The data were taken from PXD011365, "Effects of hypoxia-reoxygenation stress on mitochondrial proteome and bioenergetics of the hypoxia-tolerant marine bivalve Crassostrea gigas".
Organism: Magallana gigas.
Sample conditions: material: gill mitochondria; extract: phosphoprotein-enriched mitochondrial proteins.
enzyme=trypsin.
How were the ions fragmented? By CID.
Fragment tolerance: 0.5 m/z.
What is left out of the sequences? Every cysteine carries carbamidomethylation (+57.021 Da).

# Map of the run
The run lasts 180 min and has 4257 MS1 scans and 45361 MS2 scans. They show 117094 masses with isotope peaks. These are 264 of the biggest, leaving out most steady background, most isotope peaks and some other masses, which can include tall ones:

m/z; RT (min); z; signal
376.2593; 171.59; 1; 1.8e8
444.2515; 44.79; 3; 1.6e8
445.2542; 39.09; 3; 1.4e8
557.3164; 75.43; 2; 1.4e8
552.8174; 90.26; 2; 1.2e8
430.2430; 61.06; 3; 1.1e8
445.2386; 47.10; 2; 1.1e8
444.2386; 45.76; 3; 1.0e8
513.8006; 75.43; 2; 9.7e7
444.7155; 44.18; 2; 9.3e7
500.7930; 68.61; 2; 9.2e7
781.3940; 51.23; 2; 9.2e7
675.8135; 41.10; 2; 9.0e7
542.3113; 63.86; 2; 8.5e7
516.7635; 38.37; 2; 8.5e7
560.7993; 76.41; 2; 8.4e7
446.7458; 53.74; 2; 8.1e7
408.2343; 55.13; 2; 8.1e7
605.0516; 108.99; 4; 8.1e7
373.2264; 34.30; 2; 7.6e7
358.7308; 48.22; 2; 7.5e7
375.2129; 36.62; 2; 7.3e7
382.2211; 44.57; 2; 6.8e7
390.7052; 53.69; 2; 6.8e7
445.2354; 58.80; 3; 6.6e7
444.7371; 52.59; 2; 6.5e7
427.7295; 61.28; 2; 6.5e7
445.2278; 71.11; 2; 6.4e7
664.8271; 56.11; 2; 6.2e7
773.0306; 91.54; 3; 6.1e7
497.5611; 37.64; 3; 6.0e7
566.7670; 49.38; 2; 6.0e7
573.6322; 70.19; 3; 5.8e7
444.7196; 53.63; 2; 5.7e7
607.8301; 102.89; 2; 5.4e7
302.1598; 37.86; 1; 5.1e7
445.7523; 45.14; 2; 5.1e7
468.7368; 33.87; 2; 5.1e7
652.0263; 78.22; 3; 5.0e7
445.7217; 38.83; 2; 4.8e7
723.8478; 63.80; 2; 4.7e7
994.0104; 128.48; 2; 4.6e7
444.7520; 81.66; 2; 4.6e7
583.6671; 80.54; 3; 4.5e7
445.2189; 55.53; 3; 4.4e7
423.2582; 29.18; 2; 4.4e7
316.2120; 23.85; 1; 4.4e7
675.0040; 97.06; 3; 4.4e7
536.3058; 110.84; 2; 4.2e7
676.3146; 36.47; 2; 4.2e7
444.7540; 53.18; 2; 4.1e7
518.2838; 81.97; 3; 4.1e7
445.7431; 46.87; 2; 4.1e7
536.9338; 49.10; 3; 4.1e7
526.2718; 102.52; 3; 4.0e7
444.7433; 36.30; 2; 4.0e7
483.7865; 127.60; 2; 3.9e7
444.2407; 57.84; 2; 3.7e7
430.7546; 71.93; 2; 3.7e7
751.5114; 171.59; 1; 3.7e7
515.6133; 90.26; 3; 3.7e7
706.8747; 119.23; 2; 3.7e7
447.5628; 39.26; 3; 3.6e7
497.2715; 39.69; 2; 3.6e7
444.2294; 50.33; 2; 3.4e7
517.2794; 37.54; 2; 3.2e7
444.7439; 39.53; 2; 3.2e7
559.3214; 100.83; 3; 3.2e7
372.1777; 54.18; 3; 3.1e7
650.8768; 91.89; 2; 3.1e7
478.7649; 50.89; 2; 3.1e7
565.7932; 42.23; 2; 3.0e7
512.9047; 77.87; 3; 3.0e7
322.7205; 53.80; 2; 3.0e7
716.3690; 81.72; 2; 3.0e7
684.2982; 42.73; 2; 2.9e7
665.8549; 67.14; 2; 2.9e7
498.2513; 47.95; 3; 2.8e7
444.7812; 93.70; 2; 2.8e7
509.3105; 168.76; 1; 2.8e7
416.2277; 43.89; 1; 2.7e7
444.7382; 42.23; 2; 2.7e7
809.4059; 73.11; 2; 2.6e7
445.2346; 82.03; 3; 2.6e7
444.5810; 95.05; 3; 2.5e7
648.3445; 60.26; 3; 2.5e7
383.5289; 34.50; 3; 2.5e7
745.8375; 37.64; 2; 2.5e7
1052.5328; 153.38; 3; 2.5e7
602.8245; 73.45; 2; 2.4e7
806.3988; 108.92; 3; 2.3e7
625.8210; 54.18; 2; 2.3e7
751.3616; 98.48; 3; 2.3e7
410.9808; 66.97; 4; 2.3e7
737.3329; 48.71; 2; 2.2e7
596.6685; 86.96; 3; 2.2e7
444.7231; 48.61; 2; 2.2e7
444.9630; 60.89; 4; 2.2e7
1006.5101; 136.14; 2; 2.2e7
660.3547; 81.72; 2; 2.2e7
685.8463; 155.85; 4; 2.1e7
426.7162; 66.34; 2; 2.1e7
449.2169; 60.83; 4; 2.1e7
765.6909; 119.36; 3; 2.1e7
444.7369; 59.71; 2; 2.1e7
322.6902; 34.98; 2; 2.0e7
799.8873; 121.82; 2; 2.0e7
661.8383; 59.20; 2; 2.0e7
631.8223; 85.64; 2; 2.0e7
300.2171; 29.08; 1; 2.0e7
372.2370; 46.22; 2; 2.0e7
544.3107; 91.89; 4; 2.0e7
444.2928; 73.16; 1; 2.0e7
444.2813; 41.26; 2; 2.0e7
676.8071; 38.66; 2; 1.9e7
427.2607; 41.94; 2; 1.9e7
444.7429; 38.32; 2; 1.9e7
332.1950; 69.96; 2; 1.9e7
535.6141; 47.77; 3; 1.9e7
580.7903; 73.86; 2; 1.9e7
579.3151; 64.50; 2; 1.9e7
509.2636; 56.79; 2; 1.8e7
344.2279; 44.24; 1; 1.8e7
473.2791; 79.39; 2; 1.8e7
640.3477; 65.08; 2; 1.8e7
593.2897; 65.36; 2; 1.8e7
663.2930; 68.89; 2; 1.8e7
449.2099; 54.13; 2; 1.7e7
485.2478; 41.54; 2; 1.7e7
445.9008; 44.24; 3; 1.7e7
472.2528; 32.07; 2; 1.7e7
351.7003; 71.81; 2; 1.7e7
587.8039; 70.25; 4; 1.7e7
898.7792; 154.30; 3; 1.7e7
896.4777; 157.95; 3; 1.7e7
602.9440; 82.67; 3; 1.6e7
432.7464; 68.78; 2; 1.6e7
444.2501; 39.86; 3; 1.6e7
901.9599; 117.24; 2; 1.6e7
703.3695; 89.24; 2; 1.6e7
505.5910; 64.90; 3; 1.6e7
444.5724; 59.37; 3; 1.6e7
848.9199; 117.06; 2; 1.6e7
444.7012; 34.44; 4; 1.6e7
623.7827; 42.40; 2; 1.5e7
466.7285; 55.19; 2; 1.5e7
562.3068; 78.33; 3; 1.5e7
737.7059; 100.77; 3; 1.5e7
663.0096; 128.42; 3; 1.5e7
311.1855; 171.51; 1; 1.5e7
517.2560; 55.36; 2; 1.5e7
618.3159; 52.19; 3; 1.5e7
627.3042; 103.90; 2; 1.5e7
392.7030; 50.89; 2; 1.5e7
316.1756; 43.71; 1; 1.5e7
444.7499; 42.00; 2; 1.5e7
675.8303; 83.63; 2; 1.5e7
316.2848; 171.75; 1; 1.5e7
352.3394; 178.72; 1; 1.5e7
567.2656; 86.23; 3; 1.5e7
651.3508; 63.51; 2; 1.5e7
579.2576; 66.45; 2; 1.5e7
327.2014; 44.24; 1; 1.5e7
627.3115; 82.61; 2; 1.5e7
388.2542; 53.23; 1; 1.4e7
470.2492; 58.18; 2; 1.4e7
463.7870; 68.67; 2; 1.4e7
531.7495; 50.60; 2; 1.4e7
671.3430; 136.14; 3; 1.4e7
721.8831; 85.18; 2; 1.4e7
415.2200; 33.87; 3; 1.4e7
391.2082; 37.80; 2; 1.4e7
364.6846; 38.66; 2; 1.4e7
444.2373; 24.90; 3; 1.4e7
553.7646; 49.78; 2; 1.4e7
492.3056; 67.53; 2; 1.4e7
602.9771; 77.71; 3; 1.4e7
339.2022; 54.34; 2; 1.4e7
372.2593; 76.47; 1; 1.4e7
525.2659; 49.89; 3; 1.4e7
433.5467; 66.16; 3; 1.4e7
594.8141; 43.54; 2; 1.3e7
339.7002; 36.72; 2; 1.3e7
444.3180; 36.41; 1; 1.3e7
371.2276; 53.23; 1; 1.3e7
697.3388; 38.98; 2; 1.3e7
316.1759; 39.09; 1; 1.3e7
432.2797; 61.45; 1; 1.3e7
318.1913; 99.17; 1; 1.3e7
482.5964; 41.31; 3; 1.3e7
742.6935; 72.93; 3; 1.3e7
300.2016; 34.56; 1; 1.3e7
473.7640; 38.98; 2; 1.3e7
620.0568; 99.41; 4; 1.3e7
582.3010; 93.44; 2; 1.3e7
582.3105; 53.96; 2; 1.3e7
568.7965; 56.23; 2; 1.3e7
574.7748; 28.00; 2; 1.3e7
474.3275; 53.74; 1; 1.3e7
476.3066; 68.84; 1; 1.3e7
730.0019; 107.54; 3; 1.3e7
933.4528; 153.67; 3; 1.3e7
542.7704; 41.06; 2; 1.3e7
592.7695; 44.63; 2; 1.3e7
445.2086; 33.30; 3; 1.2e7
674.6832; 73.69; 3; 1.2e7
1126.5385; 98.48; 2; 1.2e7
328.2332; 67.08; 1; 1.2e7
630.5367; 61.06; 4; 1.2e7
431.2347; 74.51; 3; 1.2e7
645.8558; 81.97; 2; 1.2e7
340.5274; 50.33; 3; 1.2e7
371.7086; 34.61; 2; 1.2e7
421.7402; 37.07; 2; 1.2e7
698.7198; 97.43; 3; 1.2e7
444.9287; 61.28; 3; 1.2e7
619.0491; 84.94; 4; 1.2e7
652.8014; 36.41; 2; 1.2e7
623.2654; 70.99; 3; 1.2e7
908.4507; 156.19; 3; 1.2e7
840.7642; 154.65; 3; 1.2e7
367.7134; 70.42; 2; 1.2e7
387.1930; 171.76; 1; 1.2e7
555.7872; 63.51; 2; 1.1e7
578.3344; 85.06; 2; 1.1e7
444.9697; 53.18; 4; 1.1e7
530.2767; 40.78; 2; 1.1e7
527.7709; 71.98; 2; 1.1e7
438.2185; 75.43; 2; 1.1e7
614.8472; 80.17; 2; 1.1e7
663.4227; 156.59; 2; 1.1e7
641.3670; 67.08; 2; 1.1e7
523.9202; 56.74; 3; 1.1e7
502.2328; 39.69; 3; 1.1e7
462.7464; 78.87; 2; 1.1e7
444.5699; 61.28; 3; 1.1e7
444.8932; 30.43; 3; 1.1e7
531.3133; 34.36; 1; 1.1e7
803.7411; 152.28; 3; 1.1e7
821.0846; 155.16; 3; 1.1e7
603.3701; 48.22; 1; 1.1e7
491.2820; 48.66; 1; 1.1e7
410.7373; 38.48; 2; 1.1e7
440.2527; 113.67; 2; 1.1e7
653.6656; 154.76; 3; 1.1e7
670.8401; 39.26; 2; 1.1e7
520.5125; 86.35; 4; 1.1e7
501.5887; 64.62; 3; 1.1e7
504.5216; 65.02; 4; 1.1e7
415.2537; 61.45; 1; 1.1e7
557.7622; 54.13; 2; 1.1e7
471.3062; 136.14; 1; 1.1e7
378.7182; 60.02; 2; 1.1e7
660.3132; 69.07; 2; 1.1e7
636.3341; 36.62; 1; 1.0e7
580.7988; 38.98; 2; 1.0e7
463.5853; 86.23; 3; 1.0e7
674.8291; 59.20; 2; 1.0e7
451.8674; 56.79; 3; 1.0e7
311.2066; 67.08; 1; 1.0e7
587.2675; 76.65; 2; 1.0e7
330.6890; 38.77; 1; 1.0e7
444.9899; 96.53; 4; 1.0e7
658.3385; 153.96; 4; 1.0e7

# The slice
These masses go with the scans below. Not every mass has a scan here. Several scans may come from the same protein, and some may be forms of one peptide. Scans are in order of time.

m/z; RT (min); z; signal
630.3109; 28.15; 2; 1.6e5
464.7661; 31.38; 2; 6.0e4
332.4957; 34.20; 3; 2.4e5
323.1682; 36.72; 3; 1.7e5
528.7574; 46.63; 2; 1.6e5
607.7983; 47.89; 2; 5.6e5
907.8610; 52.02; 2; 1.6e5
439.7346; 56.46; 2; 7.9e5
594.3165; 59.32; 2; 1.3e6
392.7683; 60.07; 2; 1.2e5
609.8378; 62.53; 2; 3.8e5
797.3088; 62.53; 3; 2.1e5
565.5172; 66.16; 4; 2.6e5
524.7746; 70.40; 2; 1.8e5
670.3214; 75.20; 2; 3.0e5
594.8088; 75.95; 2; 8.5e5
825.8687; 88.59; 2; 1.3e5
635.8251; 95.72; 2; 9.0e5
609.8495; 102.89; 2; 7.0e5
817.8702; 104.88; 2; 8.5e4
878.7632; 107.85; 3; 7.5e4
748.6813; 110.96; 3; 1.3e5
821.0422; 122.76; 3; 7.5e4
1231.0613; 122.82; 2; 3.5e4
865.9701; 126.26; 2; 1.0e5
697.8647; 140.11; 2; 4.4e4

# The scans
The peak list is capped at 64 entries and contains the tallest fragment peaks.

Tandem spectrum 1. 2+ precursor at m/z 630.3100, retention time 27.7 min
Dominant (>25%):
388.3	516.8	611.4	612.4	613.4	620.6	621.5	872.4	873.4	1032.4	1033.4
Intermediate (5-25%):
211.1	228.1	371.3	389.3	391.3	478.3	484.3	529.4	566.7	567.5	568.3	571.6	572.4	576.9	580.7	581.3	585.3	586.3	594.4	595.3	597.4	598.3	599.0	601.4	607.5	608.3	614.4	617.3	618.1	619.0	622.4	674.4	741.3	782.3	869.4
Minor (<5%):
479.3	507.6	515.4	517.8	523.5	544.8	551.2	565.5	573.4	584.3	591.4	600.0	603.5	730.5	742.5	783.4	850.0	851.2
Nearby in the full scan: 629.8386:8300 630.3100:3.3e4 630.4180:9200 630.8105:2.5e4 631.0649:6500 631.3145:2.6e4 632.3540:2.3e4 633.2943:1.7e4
Suggested sequence: VQCPTPVSPM[Oxidation]K
Confidence: 0.99
Source protein: Sushi, von Willebrand factor type A, EGF and pentraxin domain-containing protein 1 (A0A8W8JQB4, Magallana gigas)
Ions assigned: 391.3: y3 | 478.3: y4 | 674.4: y6 | 872.4: y8 | 1032.4: y9 | 516.8: y9++ | 580.7: y10++ | 228.1: b2 | 388.3: b3 | 586.3: b5 | 782.3: b7 | 869.4: b8 | 211.1: b2-NH3 | 371.3: b3-NH3 | 621.5: p-H2O++ | 389.3: b3 isotope | 479.3: y4 isotope | 783.4: b7 isotope | 873.4: y8 isotope | 1033.4: y9 isotope

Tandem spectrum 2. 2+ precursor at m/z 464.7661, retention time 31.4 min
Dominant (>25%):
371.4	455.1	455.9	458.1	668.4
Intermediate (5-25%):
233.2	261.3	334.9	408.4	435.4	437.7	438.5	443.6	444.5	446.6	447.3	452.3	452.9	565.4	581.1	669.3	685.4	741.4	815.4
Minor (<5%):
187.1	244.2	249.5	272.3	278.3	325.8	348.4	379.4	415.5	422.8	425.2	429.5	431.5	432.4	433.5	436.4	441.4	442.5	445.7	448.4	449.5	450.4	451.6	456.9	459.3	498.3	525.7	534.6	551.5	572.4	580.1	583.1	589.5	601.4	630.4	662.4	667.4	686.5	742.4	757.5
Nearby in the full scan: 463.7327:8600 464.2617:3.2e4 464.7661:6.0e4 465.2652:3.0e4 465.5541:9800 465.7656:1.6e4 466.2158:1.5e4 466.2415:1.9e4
Suggested sequence: IFSHSLPK
Confidence: 0.95
Source protein: Sushi, von Willebrand factor type A, EGF and pentraxin domain-containing protein 1 (A0A8W8JQB4, Magallana gigas)
Ions assigned: 244.2: y2 | 581.1: y5 | 668.4: y6 | 815.4: y7 | 408.4: y7++ | 261.3: b2 | 572.4: b5 | 685.4: b6 | 667.4: b6-H2O | 233.2: a2 | 455.9: p-H2O++ | 669.3: y6 isotope | 686.5: b6 isotope

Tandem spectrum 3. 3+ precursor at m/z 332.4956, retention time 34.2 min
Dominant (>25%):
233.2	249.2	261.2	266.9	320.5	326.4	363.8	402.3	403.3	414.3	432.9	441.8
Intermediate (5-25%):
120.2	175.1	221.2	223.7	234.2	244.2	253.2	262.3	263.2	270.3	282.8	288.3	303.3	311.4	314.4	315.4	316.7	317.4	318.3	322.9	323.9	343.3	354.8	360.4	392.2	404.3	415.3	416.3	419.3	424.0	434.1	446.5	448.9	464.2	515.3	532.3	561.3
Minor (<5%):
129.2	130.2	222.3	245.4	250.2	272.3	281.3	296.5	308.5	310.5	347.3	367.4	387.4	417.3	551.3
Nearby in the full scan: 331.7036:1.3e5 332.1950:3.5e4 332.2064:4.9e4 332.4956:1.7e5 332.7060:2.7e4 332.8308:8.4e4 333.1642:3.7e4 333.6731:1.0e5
Suggested sequence: IRFDECR
Confidence: 0.95
Source protein: NADH dehydrogenase [ubiquinone] 1 beta subcomplex subunit 10 (A0A8W8MTE9, Magallana gigas)
Ions assigned: 175.1: y1 | 464.2: y3 | 363.8: y5++ | 441.8: y6++ | 270.3: b2 | 532.3: b4 | 266.9: b4++ | 253.2: b2-NH3 | 402.3: b6-H2O++ | 326.4: p-H2O+++ | 120.2: imm F

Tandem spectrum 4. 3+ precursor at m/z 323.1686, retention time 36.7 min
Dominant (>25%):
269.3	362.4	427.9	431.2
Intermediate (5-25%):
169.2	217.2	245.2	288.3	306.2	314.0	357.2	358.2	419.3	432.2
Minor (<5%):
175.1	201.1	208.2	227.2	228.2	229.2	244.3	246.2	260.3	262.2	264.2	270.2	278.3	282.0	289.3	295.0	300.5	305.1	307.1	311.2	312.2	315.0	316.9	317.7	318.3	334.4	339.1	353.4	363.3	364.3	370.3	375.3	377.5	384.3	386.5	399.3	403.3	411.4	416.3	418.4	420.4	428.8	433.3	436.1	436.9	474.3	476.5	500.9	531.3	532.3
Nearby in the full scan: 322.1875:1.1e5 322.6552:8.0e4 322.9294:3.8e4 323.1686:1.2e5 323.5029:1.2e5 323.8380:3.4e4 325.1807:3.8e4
Suggested sequence: LMADFKDK
Confidence: 0.95
Source protein: Sushi, von Willebrand factor type A, EGF and pentraxin domain-containing protein 1 (A0A8W8JQB4, Magallana gigas)
Ions assigned: 269.3: y4++ | 362.4: y6++ | 427.9: y7++ | 245.2: b2 | 431.2: b4 | 217.2: a2 | 288.3: a3 | 432.2: b4 isotope

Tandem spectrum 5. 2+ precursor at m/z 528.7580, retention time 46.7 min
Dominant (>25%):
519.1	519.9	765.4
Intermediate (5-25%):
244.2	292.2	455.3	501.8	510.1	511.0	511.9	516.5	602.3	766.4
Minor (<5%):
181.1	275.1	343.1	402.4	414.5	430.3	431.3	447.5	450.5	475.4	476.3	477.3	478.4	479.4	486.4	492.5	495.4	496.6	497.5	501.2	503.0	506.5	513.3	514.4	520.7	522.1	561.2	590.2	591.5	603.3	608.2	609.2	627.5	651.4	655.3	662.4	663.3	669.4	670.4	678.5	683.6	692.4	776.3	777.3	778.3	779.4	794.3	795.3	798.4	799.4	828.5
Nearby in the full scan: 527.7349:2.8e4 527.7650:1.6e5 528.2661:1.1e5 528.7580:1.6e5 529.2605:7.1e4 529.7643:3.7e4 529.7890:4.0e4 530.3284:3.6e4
Suggested sequence: YQYAELNR
Confidence: 0.45
Also possible: something else (0.55)
Source protein: ubiquitinyl hydrolase 1 (A0A8W8IU25, Magallana gigas), if the peptide is right
Ions assigned: 402.4: y3 | 602.3: y5 | 765.4: y6 | 292.2: b2 | 455.3: b3 | 655.3: b5 | 513.3: y4-H2O | 275.1: b2-NH3 | 603.3: y5 isotope | 766.4: y6 isotope

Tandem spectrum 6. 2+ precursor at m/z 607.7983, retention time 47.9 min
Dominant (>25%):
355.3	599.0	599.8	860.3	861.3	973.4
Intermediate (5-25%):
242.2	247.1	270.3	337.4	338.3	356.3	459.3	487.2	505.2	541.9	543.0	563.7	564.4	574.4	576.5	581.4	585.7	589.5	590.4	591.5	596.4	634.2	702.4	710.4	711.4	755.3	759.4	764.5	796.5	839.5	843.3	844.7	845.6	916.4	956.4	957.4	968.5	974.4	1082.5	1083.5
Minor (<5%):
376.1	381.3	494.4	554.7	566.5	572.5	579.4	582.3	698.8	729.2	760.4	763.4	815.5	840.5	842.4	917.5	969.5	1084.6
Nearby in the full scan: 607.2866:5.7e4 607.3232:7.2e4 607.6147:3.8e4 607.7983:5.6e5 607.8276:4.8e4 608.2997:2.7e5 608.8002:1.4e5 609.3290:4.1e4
Suggested sequence: IKIPEEEENN
Confidence: 0.99
Source protein: Rab GDP dissociation inhibitor (CGI_10028701, K1S151, Magallana gigas)
Ions assigned: 247.1: y2 | 376.1: y3 | 505.2: y4 | 634.2: y5 | 763.4: y6 | 860.3: y7 | 973.4: y8 | 242.2: b2 | 355.3: b3 | 581.4: b5 | 710.4: b6 | 839.5: b7 | 968.5: b8 | 1082.5: b9 | 541.9: b9++ | 487.2: y4-H2O | 842.4: y7-H2O | 843.3: y7-NH3 | 956.4: y8-NH3 | 338.3: b3-NH3 | 599.0: p-H2O++ | 356.3: b3 isotope | 582.3: b5 isotope | 711.4: b6 isotope | 840.5: b7 isotope | 861.3: y7 isotope | 957.4: y8-NH3 isotope | 969.5: b8 isotope | 974.4: y8 isotope

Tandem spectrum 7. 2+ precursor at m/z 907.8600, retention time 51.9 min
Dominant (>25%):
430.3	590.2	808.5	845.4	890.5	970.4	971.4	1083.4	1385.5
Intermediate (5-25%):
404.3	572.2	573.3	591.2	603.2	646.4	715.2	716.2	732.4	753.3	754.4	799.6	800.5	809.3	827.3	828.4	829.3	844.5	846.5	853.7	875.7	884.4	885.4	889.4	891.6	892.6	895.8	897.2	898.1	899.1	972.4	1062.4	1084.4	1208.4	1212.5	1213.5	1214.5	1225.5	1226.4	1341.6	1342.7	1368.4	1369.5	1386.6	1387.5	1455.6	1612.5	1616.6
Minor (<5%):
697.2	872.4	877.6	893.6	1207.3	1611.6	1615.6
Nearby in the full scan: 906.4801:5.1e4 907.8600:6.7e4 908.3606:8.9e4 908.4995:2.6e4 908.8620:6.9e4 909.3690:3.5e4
Suggested sequence: AQCNEEIGCYCPEGK
Confidence: 0.99
Source protein: a variant or close relative of Sushi, von Willebrand factor type A, EGF and pentraxin domain-containing protein 1 (A0A8W8JQB4, Magallana gigas)
Ions assigned: 430.3: y4 | 590.2: y5 | 753.3: y6 | 970.4: y8 | 1083.4: y9 | 1212.5: y10 | 1341.6: y11 | 1455.6: y12 | 1615.6: y13 | 808.5: y13++ | 872.4: y14++ | 603.2: b5 | 732.4: b6 | 845.4: b7 | 1062.4: b9 | 1225.5: b10 | 1385.5: b11 | 1611.6: b13 | 572.2: y5-H2O | 573.3: y5-NH3 | 715.2: b6-NH3 | 827.3: b7-H2O | 828.4: b7-NH3 | 884.4: b8-H2O | 885.4: b8-NH3 | 1207.3: b10-H2O | 1208.4: b10-NH3 | 899.1: p-H2O++ | 591.2: y5 isotope | 716.2: b6-NH3 isotope | 754.4: y6 isotope | 829.3: b7-NH3 isotope | 846.5: b7 isotope | 971.4: y8 isotope | 1084.4: y9 isotope | 1213.5: y10 isotope | 1226.4: b10 isotope | 1386.6: b11 isotope | 1612.5: b13 isotope

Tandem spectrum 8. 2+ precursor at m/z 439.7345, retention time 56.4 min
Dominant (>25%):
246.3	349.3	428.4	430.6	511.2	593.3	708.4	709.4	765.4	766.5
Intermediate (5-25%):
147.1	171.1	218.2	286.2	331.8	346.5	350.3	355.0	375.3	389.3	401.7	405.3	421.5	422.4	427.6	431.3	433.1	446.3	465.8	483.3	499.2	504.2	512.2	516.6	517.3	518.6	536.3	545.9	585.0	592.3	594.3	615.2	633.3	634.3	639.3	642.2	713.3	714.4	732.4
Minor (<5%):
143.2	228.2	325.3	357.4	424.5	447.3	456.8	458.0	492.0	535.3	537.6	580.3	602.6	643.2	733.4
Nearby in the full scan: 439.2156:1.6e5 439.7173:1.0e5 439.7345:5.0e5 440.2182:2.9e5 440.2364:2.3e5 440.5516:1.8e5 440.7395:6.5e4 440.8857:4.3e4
Suggested sequence: LGDFAEVK
Confidence: 0.99
Source protein: Sushi, von Willebrand factor type A, EGF and pentraxin domain-containing protein 1 (A0A8W8JQB4, Magallana gigas)
Ions assigned: 147.1: y1 | 246.3: y2 | 375.3: y3 | 446.3: y4 | 593.3: y5 | 708.4: y6 | 765.4: y7 | 171.1: b2 | 286.2: b3 | 433.1: b4 | 504.2: b5 | 633.3: b6 | 732.4: b7 | 228.2: y2-H2O | 143.2: a2 | 430.6: p-H2O++ | 447.3: y4 isotope | 594.3: y5 isotope | 634.3: b6 isotope | 709.4: y6 isotope | 733.4: b7 isotope | 766.5: y7 isotope

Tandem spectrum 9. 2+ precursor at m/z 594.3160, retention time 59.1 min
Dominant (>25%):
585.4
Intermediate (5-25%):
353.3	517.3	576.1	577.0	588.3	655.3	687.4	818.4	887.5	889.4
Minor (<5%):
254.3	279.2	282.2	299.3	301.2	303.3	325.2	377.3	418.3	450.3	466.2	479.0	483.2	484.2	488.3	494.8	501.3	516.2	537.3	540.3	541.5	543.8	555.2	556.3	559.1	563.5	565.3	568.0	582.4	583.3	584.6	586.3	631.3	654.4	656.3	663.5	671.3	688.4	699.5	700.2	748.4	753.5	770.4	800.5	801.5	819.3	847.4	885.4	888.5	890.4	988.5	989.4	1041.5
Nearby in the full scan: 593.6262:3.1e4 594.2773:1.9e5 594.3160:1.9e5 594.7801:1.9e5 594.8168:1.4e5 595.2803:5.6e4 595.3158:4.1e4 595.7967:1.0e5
Suggested sequence: NGESLVAVDGVK
Confidence: 0.99
Source protein: Sushi, von Willebrand factor type A, EGF and pentraxin domain-containing protein 1 (A0A8W8JQB4, Magallana gigas)
Ions assigned: 418.3: y4 | 517.3: y5 | 588.3: y6 | 687.4: y7 | 800.5: y8 | 887.5: y9 | 301.2: b3 | 501.3: b5 | 770.4: b8 | 483.2: b5-H2O | 484.2: b5-NH3 | 582.4: b6-H2O | 583.3: b6-NH3 | 654.4: b7-NH3 | 585.4: p-H2O++ | 688.4: y7 isotope | 801.5: y8 isotope | 888.5: y9 isotope

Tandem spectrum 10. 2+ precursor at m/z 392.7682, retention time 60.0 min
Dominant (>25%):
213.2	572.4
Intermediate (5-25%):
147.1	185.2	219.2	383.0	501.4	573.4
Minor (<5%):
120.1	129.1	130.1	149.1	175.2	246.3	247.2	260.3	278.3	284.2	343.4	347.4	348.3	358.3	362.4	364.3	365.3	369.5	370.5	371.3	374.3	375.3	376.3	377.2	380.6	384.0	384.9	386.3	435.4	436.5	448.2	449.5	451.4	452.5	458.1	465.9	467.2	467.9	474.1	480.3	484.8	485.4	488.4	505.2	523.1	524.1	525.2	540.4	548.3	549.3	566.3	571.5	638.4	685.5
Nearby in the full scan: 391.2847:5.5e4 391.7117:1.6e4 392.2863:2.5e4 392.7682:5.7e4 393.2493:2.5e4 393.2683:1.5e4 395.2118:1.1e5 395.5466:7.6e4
Suggested sequence: VLAIQLK
Confidence: 0.65
Also possible: something else (0.35)
Source protein: ubiquitinyl hydrolase 1 (A0A8W8IU25, Magallana gigas), if the peptide is right
Ions assigned: 147.1: y1 | 501.4: y4 | 572.4: y5 | 685.5: y6 | 213.2: b2 | 284.2: b3 | 129.1: y1-H2O | 130.1: y1-NH3 | 185.2: a2 | 573.4: y5 isotope

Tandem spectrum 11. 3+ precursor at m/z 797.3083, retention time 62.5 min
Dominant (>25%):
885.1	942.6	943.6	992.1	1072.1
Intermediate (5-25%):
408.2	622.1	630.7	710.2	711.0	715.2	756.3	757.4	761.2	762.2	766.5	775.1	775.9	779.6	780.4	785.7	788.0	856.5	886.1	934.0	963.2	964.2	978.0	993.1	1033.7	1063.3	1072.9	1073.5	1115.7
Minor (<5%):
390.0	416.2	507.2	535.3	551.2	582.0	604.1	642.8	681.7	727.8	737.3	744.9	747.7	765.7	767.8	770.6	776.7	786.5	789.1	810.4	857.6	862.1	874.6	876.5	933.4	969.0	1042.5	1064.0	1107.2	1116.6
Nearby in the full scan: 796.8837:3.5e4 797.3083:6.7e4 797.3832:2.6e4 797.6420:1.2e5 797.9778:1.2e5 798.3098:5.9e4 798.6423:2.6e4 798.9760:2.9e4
Suggested sequence: CSCVDGYEGSLCQHSVDECK
Confidence: 0.99
Source protein: Sushi, von Willebrand factor type A, EGF and pentraxin domain-containing protein 1 (A0A8W8JQB4, Magallana gigas)
Ions assigned: 551.2: y4 | 737.3: y6 | 874.6: y7 | 710.2: y12++ | 775.1: y13++ | 885.1: y15++ | 942.6: y16++ | 992.1: y17++ | 1072.1: y18++ | 1115.7: y19++ | 408.2: b3 | 507.2: b4 | 622.1: b5 | 978.0: b17++ | 1042.5: b18++

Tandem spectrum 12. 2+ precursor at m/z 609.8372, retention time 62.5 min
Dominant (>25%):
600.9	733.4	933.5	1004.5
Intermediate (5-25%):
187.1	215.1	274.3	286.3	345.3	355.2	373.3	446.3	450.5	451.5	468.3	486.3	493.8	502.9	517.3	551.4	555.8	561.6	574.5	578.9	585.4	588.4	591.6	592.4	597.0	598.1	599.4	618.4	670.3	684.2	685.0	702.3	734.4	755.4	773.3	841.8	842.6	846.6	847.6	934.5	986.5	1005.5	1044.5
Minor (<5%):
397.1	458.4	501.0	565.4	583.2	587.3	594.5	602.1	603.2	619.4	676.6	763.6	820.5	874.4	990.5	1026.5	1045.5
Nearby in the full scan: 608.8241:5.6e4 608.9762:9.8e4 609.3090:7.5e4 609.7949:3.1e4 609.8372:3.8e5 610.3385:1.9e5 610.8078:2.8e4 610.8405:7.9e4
Suggested sequence: TLASLDTATAVR
Confidence: 0.99
Source protein: Serine-threonine kinase receptor-associated protein (CGI_10025943, K1QY58, Magallana gigas)
Ions assigned: 274.3: y2 | 345.3: y3 | 446.3: y4 | 517.3: y5 | 618.4: y6 | 733.4: y7 | 846.6: y8 | 933.5: y9 | 1004.5: y10 | 502.9: y10++ | 215.1: b2 | 286.3: b3 | 373.3: b4 | 486.3: b5 | 702.3: b7 | 773.3: b8 | 874.4: b9 | 1044.5: b11 | 986.5: y10-H2O | 493.8: y10-H2O++ | 355.2: b4-H2O | 468.3: b5-H2O | 583.2: b6-H2O | 755.4: b8-H2O | 1026.5: b11-H2O | 187.1: a2 | 600.9: p-H2O++ | 619.4: y6 isotope | 734.4: y7 isotope | 847.6: y8 isotope | 934.5: y9 isotope | 1005.5: y10 isotope | 1045.5: b11 isotope

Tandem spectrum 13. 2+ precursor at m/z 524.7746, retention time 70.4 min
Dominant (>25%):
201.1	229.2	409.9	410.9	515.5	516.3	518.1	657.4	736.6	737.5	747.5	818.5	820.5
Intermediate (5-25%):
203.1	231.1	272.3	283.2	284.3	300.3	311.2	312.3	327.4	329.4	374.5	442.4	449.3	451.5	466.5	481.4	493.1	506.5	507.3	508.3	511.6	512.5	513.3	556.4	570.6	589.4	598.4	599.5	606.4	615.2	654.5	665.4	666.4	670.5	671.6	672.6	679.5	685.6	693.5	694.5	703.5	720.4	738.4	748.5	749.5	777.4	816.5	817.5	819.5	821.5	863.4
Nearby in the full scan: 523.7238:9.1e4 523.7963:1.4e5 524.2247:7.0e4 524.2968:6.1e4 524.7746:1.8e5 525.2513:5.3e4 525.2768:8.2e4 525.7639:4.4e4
Suggested sequence: DIYTNLGPR
Confidence: 0.99
Source protein: ubiquitinyl hydrolase 1 (A0A8W8IU25, Magallana gigas)
Ions assigned: 272.3: y2 | 442.4: y4 | 556.4: y5 | 657.4: y6 | 820.5: y7 | 229.2: b2 | 720.4: b6 | 777.4: b7 | 311.2: y3-H2O | 703.5: b6-NH3 | 201.1: a2 | 329.4: y3 or y6++ | 515.5: p-H2O++ | 821.5: y7 isotope

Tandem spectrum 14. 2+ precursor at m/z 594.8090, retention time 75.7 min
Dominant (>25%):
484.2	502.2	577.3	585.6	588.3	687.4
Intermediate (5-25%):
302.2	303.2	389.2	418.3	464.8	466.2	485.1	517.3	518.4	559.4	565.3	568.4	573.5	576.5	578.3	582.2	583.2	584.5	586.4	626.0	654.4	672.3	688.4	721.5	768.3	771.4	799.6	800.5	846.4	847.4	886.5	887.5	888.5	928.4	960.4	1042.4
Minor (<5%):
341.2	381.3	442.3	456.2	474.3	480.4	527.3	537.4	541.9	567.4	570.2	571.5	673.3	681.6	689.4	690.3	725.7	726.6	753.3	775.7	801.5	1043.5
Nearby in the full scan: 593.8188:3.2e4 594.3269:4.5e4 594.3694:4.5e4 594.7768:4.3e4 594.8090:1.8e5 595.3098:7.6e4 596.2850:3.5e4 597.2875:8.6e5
Relative to scan 9, the neutral mass is about 0.99 Da heavier. Shared peaks include scan 9's y4, y5, y6, y7, y8 and y9.
Suggested sequence: N[Deamidated]GESLVAVDGVK
Confidence: 0.98
Source protein: Sushi, von Willebrand factor type A, EGF and pentraxin domain-containing protein 1 (A0A8W8JQB4, Magallana gigas)
Ions assigned: 303.2: y3 | 418.3: y4 | 517.3: y5 | 588.3: y6 | 687.4: y7 | 800.5: y8 | 887.5: y9 | 537.4: y11++ | 302.2: b3 | 389.2: b4 | 502.2: b5 | 672.3: b7 | 771.4: b8 | 886.5: b9 | 1042.4: b11 | 484.2: b5-H2O | 654.4: b7-H2O | 753.3: b8-H2O | 474.3: a5 | 585.6: p-H2O++ | 485.1: b5-H2O isotope | 518.4: y5 isotope | 673.3: b7 isotope | 688.4: y7 isotope | 801.5: y8 isotope | 888.5: y9 isotope | 1043.5: b11 isotope

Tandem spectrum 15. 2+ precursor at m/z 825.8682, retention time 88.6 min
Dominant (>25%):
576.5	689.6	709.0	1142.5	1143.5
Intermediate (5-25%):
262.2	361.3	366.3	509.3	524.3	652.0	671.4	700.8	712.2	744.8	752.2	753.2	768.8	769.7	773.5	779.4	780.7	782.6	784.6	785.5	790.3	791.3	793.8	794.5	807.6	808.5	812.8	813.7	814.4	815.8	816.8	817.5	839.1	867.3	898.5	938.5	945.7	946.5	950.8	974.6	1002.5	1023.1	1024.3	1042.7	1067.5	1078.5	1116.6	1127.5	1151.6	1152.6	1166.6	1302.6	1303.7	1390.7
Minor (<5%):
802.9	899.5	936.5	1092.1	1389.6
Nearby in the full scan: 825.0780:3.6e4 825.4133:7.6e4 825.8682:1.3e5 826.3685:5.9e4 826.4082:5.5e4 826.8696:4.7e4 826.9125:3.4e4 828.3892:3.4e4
Suggested sequence: FSNCPNM[Oxidation]LFYVDK
Confidence: 0.98
Source protein: Sushi, von Willebrand factor type A, EGF and pentraxin domain-containing protein 1 (A0A8W8JQB4, Magallana gigas)
Ions assigned: 262.2: y2 | 361.3: y3 | 524.3: y4 | 671.4: y5 | 784.6: y6 | 1142.5: y9 | 1302.6: y10 | 652.0: y10++ | 709.0: y11++ | 509.3: b4 | 867.3: b7 | 1127.5: b9 | 1389.6: b11 | 816.8: p-H2O++ | 1143.5: y9 isotope | 1303.7: y10 isotope | 1390.7: b11 isotope

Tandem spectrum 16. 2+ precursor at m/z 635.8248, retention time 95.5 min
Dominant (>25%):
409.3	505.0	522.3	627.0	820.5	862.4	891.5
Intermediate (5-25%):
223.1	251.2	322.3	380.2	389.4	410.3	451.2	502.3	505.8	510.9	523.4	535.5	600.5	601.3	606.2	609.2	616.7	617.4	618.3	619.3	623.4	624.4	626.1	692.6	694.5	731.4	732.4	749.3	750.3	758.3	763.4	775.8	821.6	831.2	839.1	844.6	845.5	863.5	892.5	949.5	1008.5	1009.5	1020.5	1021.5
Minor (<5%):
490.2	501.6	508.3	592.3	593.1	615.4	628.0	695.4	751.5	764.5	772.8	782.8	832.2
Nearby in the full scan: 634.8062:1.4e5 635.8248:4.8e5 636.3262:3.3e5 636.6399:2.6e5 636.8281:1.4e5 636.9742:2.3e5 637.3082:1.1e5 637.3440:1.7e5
Suggested sequence: SYEAGQLLSFR
Confidence: 0.99
Source protein: Sushi, von Willebrand factor type A, EGF and pentraxin domain-containing protein 1 (A0A8W8JQB4, Magallana gigas)
Ions assigned: 322.3: y2 | 409.3: y3 | 522.3: y4 | 763.4: y6 | 820.5: y7 | 891.5: y8 | 1020.5: y9 | 510.9: y9++ | 592.3: y10++ | 251.2: b2 | 380.2: b3 | 451.2: b4 | 508.3: b5 | 749.3: b7 | 862.4: b8 | 949.5: b9 | 617.4: y5-H2O | 490.2: b5-H2O | 618.3: b6-H2O | 731.4: b7-H2O | 223.1: a2 | 627.0: p-H2O++ | 410.3: y3 isotope | 523.4: y4 isotope | 750.3: b7 isotope | 764.5: y6 isotope | 821.6: y7 isotope | 863.5: b8 isotope | 892.5: y8 isotope | 1021.5: y9 isotope

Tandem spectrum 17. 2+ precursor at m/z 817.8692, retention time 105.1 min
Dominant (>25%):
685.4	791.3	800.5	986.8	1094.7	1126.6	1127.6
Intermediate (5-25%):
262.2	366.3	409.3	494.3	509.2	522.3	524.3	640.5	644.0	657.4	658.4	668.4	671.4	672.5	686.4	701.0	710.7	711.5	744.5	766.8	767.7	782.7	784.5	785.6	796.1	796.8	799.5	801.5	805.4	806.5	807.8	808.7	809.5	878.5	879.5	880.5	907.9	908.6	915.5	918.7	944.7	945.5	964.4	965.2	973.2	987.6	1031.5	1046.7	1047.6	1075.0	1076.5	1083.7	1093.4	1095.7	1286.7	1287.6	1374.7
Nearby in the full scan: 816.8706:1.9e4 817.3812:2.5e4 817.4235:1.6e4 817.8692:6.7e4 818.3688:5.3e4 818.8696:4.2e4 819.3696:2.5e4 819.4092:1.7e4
Against scan 15, this peptide measures about 16.00 Da lighter. Recurring here: that scan's b4, y2, y4, y5 and y6. Moved by the same mass, divided by the ion's charge: that scan's y9 to 1126.6, y10 to 1286.7, y10++ to 644.0, y11++ to 701.0.
Suggested sequence: FSNCPNMLFYVDK
Confidence: 0.99
Source protein: Sushi, von Willebrand factor type A, EGF and pentraxin domain-containing protein 1 (A0A8W8JQB4, Magallana gigas)
Ions assigned: 262.2: y2 | 524.3: y4 | 671.4: y5 | 784.5: y6 | 915.5: y7 | 1126.6: y9 | 1286.7: y10 | 644.0: y10++ | 701.0: y11++ | 744.5: y12++ | 509.2: b4 | 964.4: b8 | 808.7: p-H2O++ | 672.5: y5 isotope | 1127.6: y9 isotope | 1287.6: y10 isotope

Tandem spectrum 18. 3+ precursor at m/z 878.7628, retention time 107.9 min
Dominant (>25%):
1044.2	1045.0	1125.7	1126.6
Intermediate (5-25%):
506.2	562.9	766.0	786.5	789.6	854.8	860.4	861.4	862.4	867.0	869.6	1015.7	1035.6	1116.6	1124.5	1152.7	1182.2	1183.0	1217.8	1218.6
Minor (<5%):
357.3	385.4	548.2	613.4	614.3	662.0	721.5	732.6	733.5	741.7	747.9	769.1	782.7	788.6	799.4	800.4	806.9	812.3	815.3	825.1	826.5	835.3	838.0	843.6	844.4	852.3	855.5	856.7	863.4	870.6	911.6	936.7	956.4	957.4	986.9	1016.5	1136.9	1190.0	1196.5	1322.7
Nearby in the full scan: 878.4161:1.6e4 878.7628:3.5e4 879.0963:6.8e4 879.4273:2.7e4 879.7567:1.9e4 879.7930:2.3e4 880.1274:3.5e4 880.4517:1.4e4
Suggested sequence: LSAIYGGTYMLDRPDATVVYEDGK
Confidence: 0.90
Source protein: Rab GDP dissociation inhibitor (CGI_10028701, K1S151, Magallana gigas)
Ions assigned: 789.6: y14++ | 936.7: y16++ | 1015.7: y18++ | 1044.2: y19++ | 1125.7: y20++ | 1182.2: y21++ | 1217.8: y22++ | 385.4: b4 | 548.2: b5 | 721.5: b13++

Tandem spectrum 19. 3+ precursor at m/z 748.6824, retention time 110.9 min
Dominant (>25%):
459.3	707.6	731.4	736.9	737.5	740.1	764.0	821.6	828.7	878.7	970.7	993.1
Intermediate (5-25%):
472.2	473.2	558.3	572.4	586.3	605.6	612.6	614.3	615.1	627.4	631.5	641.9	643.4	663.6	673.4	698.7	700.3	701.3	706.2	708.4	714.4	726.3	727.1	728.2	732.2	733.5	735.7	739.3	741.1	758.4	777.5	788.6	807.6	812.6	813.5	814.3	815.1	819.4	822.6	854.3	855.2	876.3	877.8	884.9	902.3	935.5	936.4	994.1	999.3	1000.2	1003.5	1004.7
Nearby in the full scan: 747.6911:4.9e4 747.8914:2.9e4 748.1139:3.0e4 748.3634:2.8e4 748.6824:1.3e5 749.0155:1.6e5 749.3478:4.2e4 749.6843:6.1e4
Suggested sequence: QMDDIDIWSHTNDTIGQVR
Confidence: 0.99
Source protein: ubiquitinyl hydrolase 1 (A0A8W8IU25, Magallana gigas)
Ions assigned: 459.3: y4 | 572.4: y5 | 673.4: y6 | 788.6: y7 | 902.3: y8 | 1003.5: y9 | 614.3: y11++ | 707.6: y12++ | 764.0: y13++ | 821.6: y14++ | 935.5: y16++ | 993.1: y17++ | 1004.7: y9 isotope

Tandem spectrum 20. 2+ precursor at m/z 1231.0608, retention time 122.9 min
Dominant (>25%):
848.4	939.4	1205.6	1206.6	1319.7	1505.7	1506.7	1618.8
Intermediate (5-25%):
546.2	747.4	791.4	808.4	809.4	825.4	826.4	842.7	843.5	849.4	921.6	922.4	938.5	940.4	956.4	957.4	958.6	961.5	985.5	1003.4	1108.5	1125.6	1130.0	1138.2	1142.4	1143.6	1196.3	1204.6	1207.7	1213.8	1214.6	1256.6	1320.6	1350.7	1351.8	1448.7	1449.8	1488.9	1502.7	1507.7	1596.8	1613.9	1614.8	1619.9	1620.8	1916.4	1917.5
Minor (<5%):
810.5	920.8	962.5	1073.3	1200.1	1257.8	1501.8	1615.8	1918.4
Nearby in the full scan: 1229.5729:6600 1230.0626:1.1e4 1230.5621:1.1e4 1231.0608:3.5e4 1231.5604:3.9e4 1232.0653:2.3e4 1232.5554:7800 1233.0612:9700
Suggested sequence: SDDNNPSLIGENPFLTEENAER
Confidence: 0.99
Source protein: Chaperone activity of bc1 complex-like, mitochondrial (CGI_10013295, K1Q3G8, Magallana gigas)
Ions assigned: 747.4: y6 | 848.4: y7 | 961.5: y8 | 1108.5: y9 | 1205.6: y10 | 1319.7: y11 | 1448.7: y12 | 1505.7: y13 | 1618.8: y14 | 958.6: y17++ | 546.2: b5 | 843.5: b8 | 956.4: b9 | 1142.4: b11 | 1256.6: b12 | 1613.9: b15 | 825.4: b8-H2O | 826.4: b8-NH3 | 938.5: b9-H2O | 939.4: b9-NH3 | 1125.6: b11-NH3 | 1596.8: b15-NH3 | 985.5: a10 | 849.4: y7 isotope | 940.4: b9-NH3 isotope | 957.4: b9 isotope | 962.5: y8 isotope | 1206.6: y10 isotope | 1320.6: y11 isotope | 1506.7: y13 isotope | 1619.9: y14 isotope

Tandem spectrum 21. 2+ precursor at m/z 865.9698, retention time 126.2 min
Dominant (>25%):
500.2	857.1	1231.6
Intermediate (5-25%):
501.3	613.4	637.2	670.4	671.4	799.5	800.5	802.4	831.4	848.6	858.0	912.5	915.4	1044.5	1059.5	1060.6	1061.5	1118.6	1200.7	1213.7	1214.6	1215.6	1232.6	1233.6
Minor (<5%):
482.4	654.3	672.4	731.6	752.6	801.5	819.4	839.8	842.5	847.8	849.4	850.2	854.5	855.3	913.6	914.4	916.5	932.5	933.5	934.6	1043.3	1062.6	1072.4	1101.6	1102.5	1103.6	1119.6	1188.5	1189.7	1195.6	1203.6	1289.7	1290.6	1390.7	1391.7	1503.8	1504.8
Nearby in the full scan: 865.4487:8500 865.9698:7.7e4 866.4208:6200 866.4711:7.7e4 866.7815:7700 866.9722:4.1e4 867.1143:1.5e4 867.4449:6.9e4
Suggested sequence: QVLTTEFIEGIPLDR
Confidence: 0.99
Source protein: Chaperone activity of bc1 complex-like, mitochondrial (CGI_10013295, K1Q3G8, Magallana gigas)
Ions assigned: 500.2: y4 | 613.4: y5 | 670.4: y6 | 799.5: y7 | 912.5: y8 | 1059.5: y9 | 1289.7: y11 | 1390.7: y12 | 1503.8: y13 | 672.4: b6 | 819.4: b7 | 932.5: b8 | 1061.5: b9 | 1118.6: b10 | 1231.6: b11 | 482.4: y4-H2O | 654.3: b6-H2O | 802.4: b7-NH3 | 914.4: b8-H2O | 915.4: b8-NH3 | 1044.5: b9-NH3 | 1101.6: b10-NH3 | 1213.7: b11-H2O | 1214.6: b11-NH3 | 857.1: p-H2O++ | 501.3: y4 isotope | 671.4: y6 isotope | 800.5: y7 isotope | 913.6: y8 isotope | 916.5: b8-NH3 isotope | 933.5: b8 isotope | 1060.6: y9 isotope | 1062.6: b9 isotope | 1102.5: b10-NH3 isotope | 1119.6: b10 isotope | 1215.6: b11-NH3 isotope | 1232.6: b11 isotope | 1290.6: y11 isotope | 1391.7: y12 isotope | 1504.8: y13 isotope

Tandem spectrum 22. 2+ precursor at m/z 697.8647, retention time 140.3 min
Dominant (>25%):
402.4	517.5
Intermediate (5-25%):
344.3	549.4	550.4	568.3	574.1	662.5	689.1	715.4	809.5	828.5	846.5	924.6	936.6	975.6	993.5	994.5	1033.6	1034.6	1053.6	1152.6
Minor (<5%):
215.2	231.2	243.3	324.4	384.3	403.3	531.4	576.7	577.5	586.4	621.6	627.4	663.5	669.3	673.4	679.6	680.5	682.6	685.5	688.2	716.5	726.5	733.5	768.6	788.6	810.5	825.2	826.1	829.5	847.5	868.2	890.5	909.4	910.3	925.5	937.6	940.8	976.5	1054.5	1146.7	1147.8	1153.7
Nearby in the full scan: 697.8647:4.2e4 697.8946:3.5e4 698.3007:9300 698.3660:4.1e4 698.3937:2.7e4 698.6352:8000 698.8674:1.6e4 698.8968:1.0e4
Suggested sequence: ELVEDFLFPASK
Confidence: 0.99
Source protein: ubiquitinyl hydrolase 1 (A0A8W8IU25, Magallana gigas)
Ions assigned: 402.4: y4 | 549.4: y5 | 662.5: y6 | 809.5: y7 | 924.6: y8 | 1053.6: y9 | 1152.6: y10 | 586.4: b5 | 846.5: b7 | 993.5: b8 | 531.4: y5-H2O | 324.4: b3-H2O | 568.3: b5-H2O | 715.4: b6-H2O | 828.5: b7-H2O | 975.6: b8-H2O | 215.2: a2 | 689.1: p-H2O++ | 403.3: y4 isotope | 550.4: y5 isotope | 663.5: y6 isotope | 716.5: b6-H2O isotope | 810.5: y7 isotope | 847.5: b7 isotope | 925.5: y8 isotope | 994.5: b8 isotope | 1054.5: y9 isotope | 1153.7: y10 isotope

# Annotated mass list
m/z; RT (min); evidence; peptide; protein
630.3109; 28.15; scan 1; VQCPTPVSPM[Oxidation]K; Sushi, von Willebrand factor type A, EGF and pentraxin domain-containing protein 1 (A0A8W8JQB4)
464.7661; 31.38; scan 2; IFSHSLPK; Sushi, von Willebrand factor type A, EGF and pentraxin domain-containing protein 1 (A0A8W8JQB4)
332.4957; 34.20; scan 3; IRFDECR; NADH dehydrogenase [ubiquinone] 1 beta subcomplex subunit 10 (A0A8W8MTE9)
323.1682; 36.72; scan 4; LMADFKDK; Sushi, von Willebrand factor type A, EGF and pentraxin domain-containing protein 1 (A0A8W8JQB4)
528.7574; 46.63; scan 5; YQYAELNR (only a guess); ubiquitinyl hydrolase 1 (A0A8W8IU25), if the peptide is right
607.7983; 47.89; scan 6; IKIPEEEENN; Rab GDP dissociation inhibitor (K1S151)
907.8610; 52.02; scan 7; AQCNEEIGCYCPEGK; a variant or close relative of Sushi, von Willebrand factor type A, EGF and pentraxin domain-containing protein 1 (A0A8W8JQB4)
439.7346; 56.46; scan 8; LGDFAEVK; Sushi, von Willebrand factor type A, EGF and pentraxin domain-containing protein 1 (A0A8W8JQB4)
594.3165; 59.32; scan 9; NGESLVAVDGVK; Sushi, von Willebrand factor type A, EGF and pentraxin domain-containing protein 1 (A0A8W8JQB4)
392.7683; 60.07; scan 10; VLAIQLK (uncertain); ubiquitinyl hydrolase 1 (A0A8W8IU25), if the peptide is right
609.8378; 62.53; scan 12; TLASLDTATAVR; Serine-threonine kinase receptor-associated protein (K1QY58)
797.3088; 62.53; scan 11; CSCVDGYEGSLCQHSVDECK; Sushi, von Willebrand factor type A, EGF and pentraxin domain-containing protein 1 (A0A8W8JQB4)
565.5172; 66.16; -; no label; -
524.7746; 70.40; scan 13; DIYTNLGPR; ubiquitinyl hydrolase 1 (A0A8W8IU25)
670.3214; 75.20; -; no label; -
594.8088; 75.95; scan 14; N[Deamidated]GESLVAVDGVK; Sushi, von Willebrand factor type A, EGF and pentraxin domain-containing protein 1 (A0A8W8JQB4)
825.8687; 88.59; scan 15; FSNCPNM[Oxidation]LFYVDK; Sushi, von Willebrand factor type A, EGF and pentraxin domain-containing protein 1 (A0A8W8JQB4)
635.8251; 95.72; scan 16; SYEAGQLLSFR; Sushi, von Willebrand factor type A, EGF and pentraxin domain-containing protein 1 (A0A8W8JQB4)
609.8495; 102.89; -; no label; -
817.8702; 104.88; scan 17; FSNCPNMLFYVDK; Sushi, von Willebrand factor type A, EGF and pentraxin domain-containing protein 1 (A0A8W8JQB4)
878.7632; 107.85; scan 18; LSAIYGGTYMLDRPDATVVYEDGK; Rab GDP dissociation inhibitor (K1S151)
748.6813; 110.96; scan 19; QMDDIDIWSHTNDTIGQVR; ubiquitinyl hydrolase 1 (A0A8W8IU25)
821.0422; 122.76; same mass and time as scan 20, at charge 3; SDDNNPSLIGENPFLTEENAER; Chaperone activity of bc1 complex-like, mitochondrial (K1Q3G8)
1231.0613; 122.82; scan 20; SDDNNPSLIGENPFLTEENAER; Chaperone activity of bc1 complex-like, mitochondrial (K1Q3G8)
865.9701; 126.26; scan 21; QVLTTEFIEGIPLDR; Chaperone activity of bc1 complex-like, mitochondrial (K1Q3G8)
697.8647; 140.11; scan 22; ELVEDFLFPASK; ubiquitinyl hydrolase 1 (A0A8W8IU25)

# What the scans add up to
- Scans 1, 2, 4, 7, 8, 9, 11, 14, 15, 16 and 17: 9 peptides of Sushi, von Willebrand factor type A, EGF and pentraxin domain-containing protein 1 (A0A8W8JQB4, Magallana gigas) or of its close relatives.
- Scans 6 and 18: 2 peptides of Rab GDP dissociation inhibitor (CGI_10028701, K1S151, Magallana gigas). These scans cover residues 240-263 and 433-442 of its 442 residues.
- Scans 13, 19 and 22: 3 peptides of ubiquitinyl hydrolase 1 (A0A8W8IU25, Magallana gigas). These scans cover residues 797-805, 900-918 and 1451-1462 of its 2556 residues. Scans 5 and 10 may belong here too.
- Scans 20 and 21: 2 peptides of Chaperone activity of bc1 complex-like, mitochondrial (CGI_10013295, K1Q3G8, Magallana gigas). These scans cover residues 267-288 and 758-772 of its 968 residues.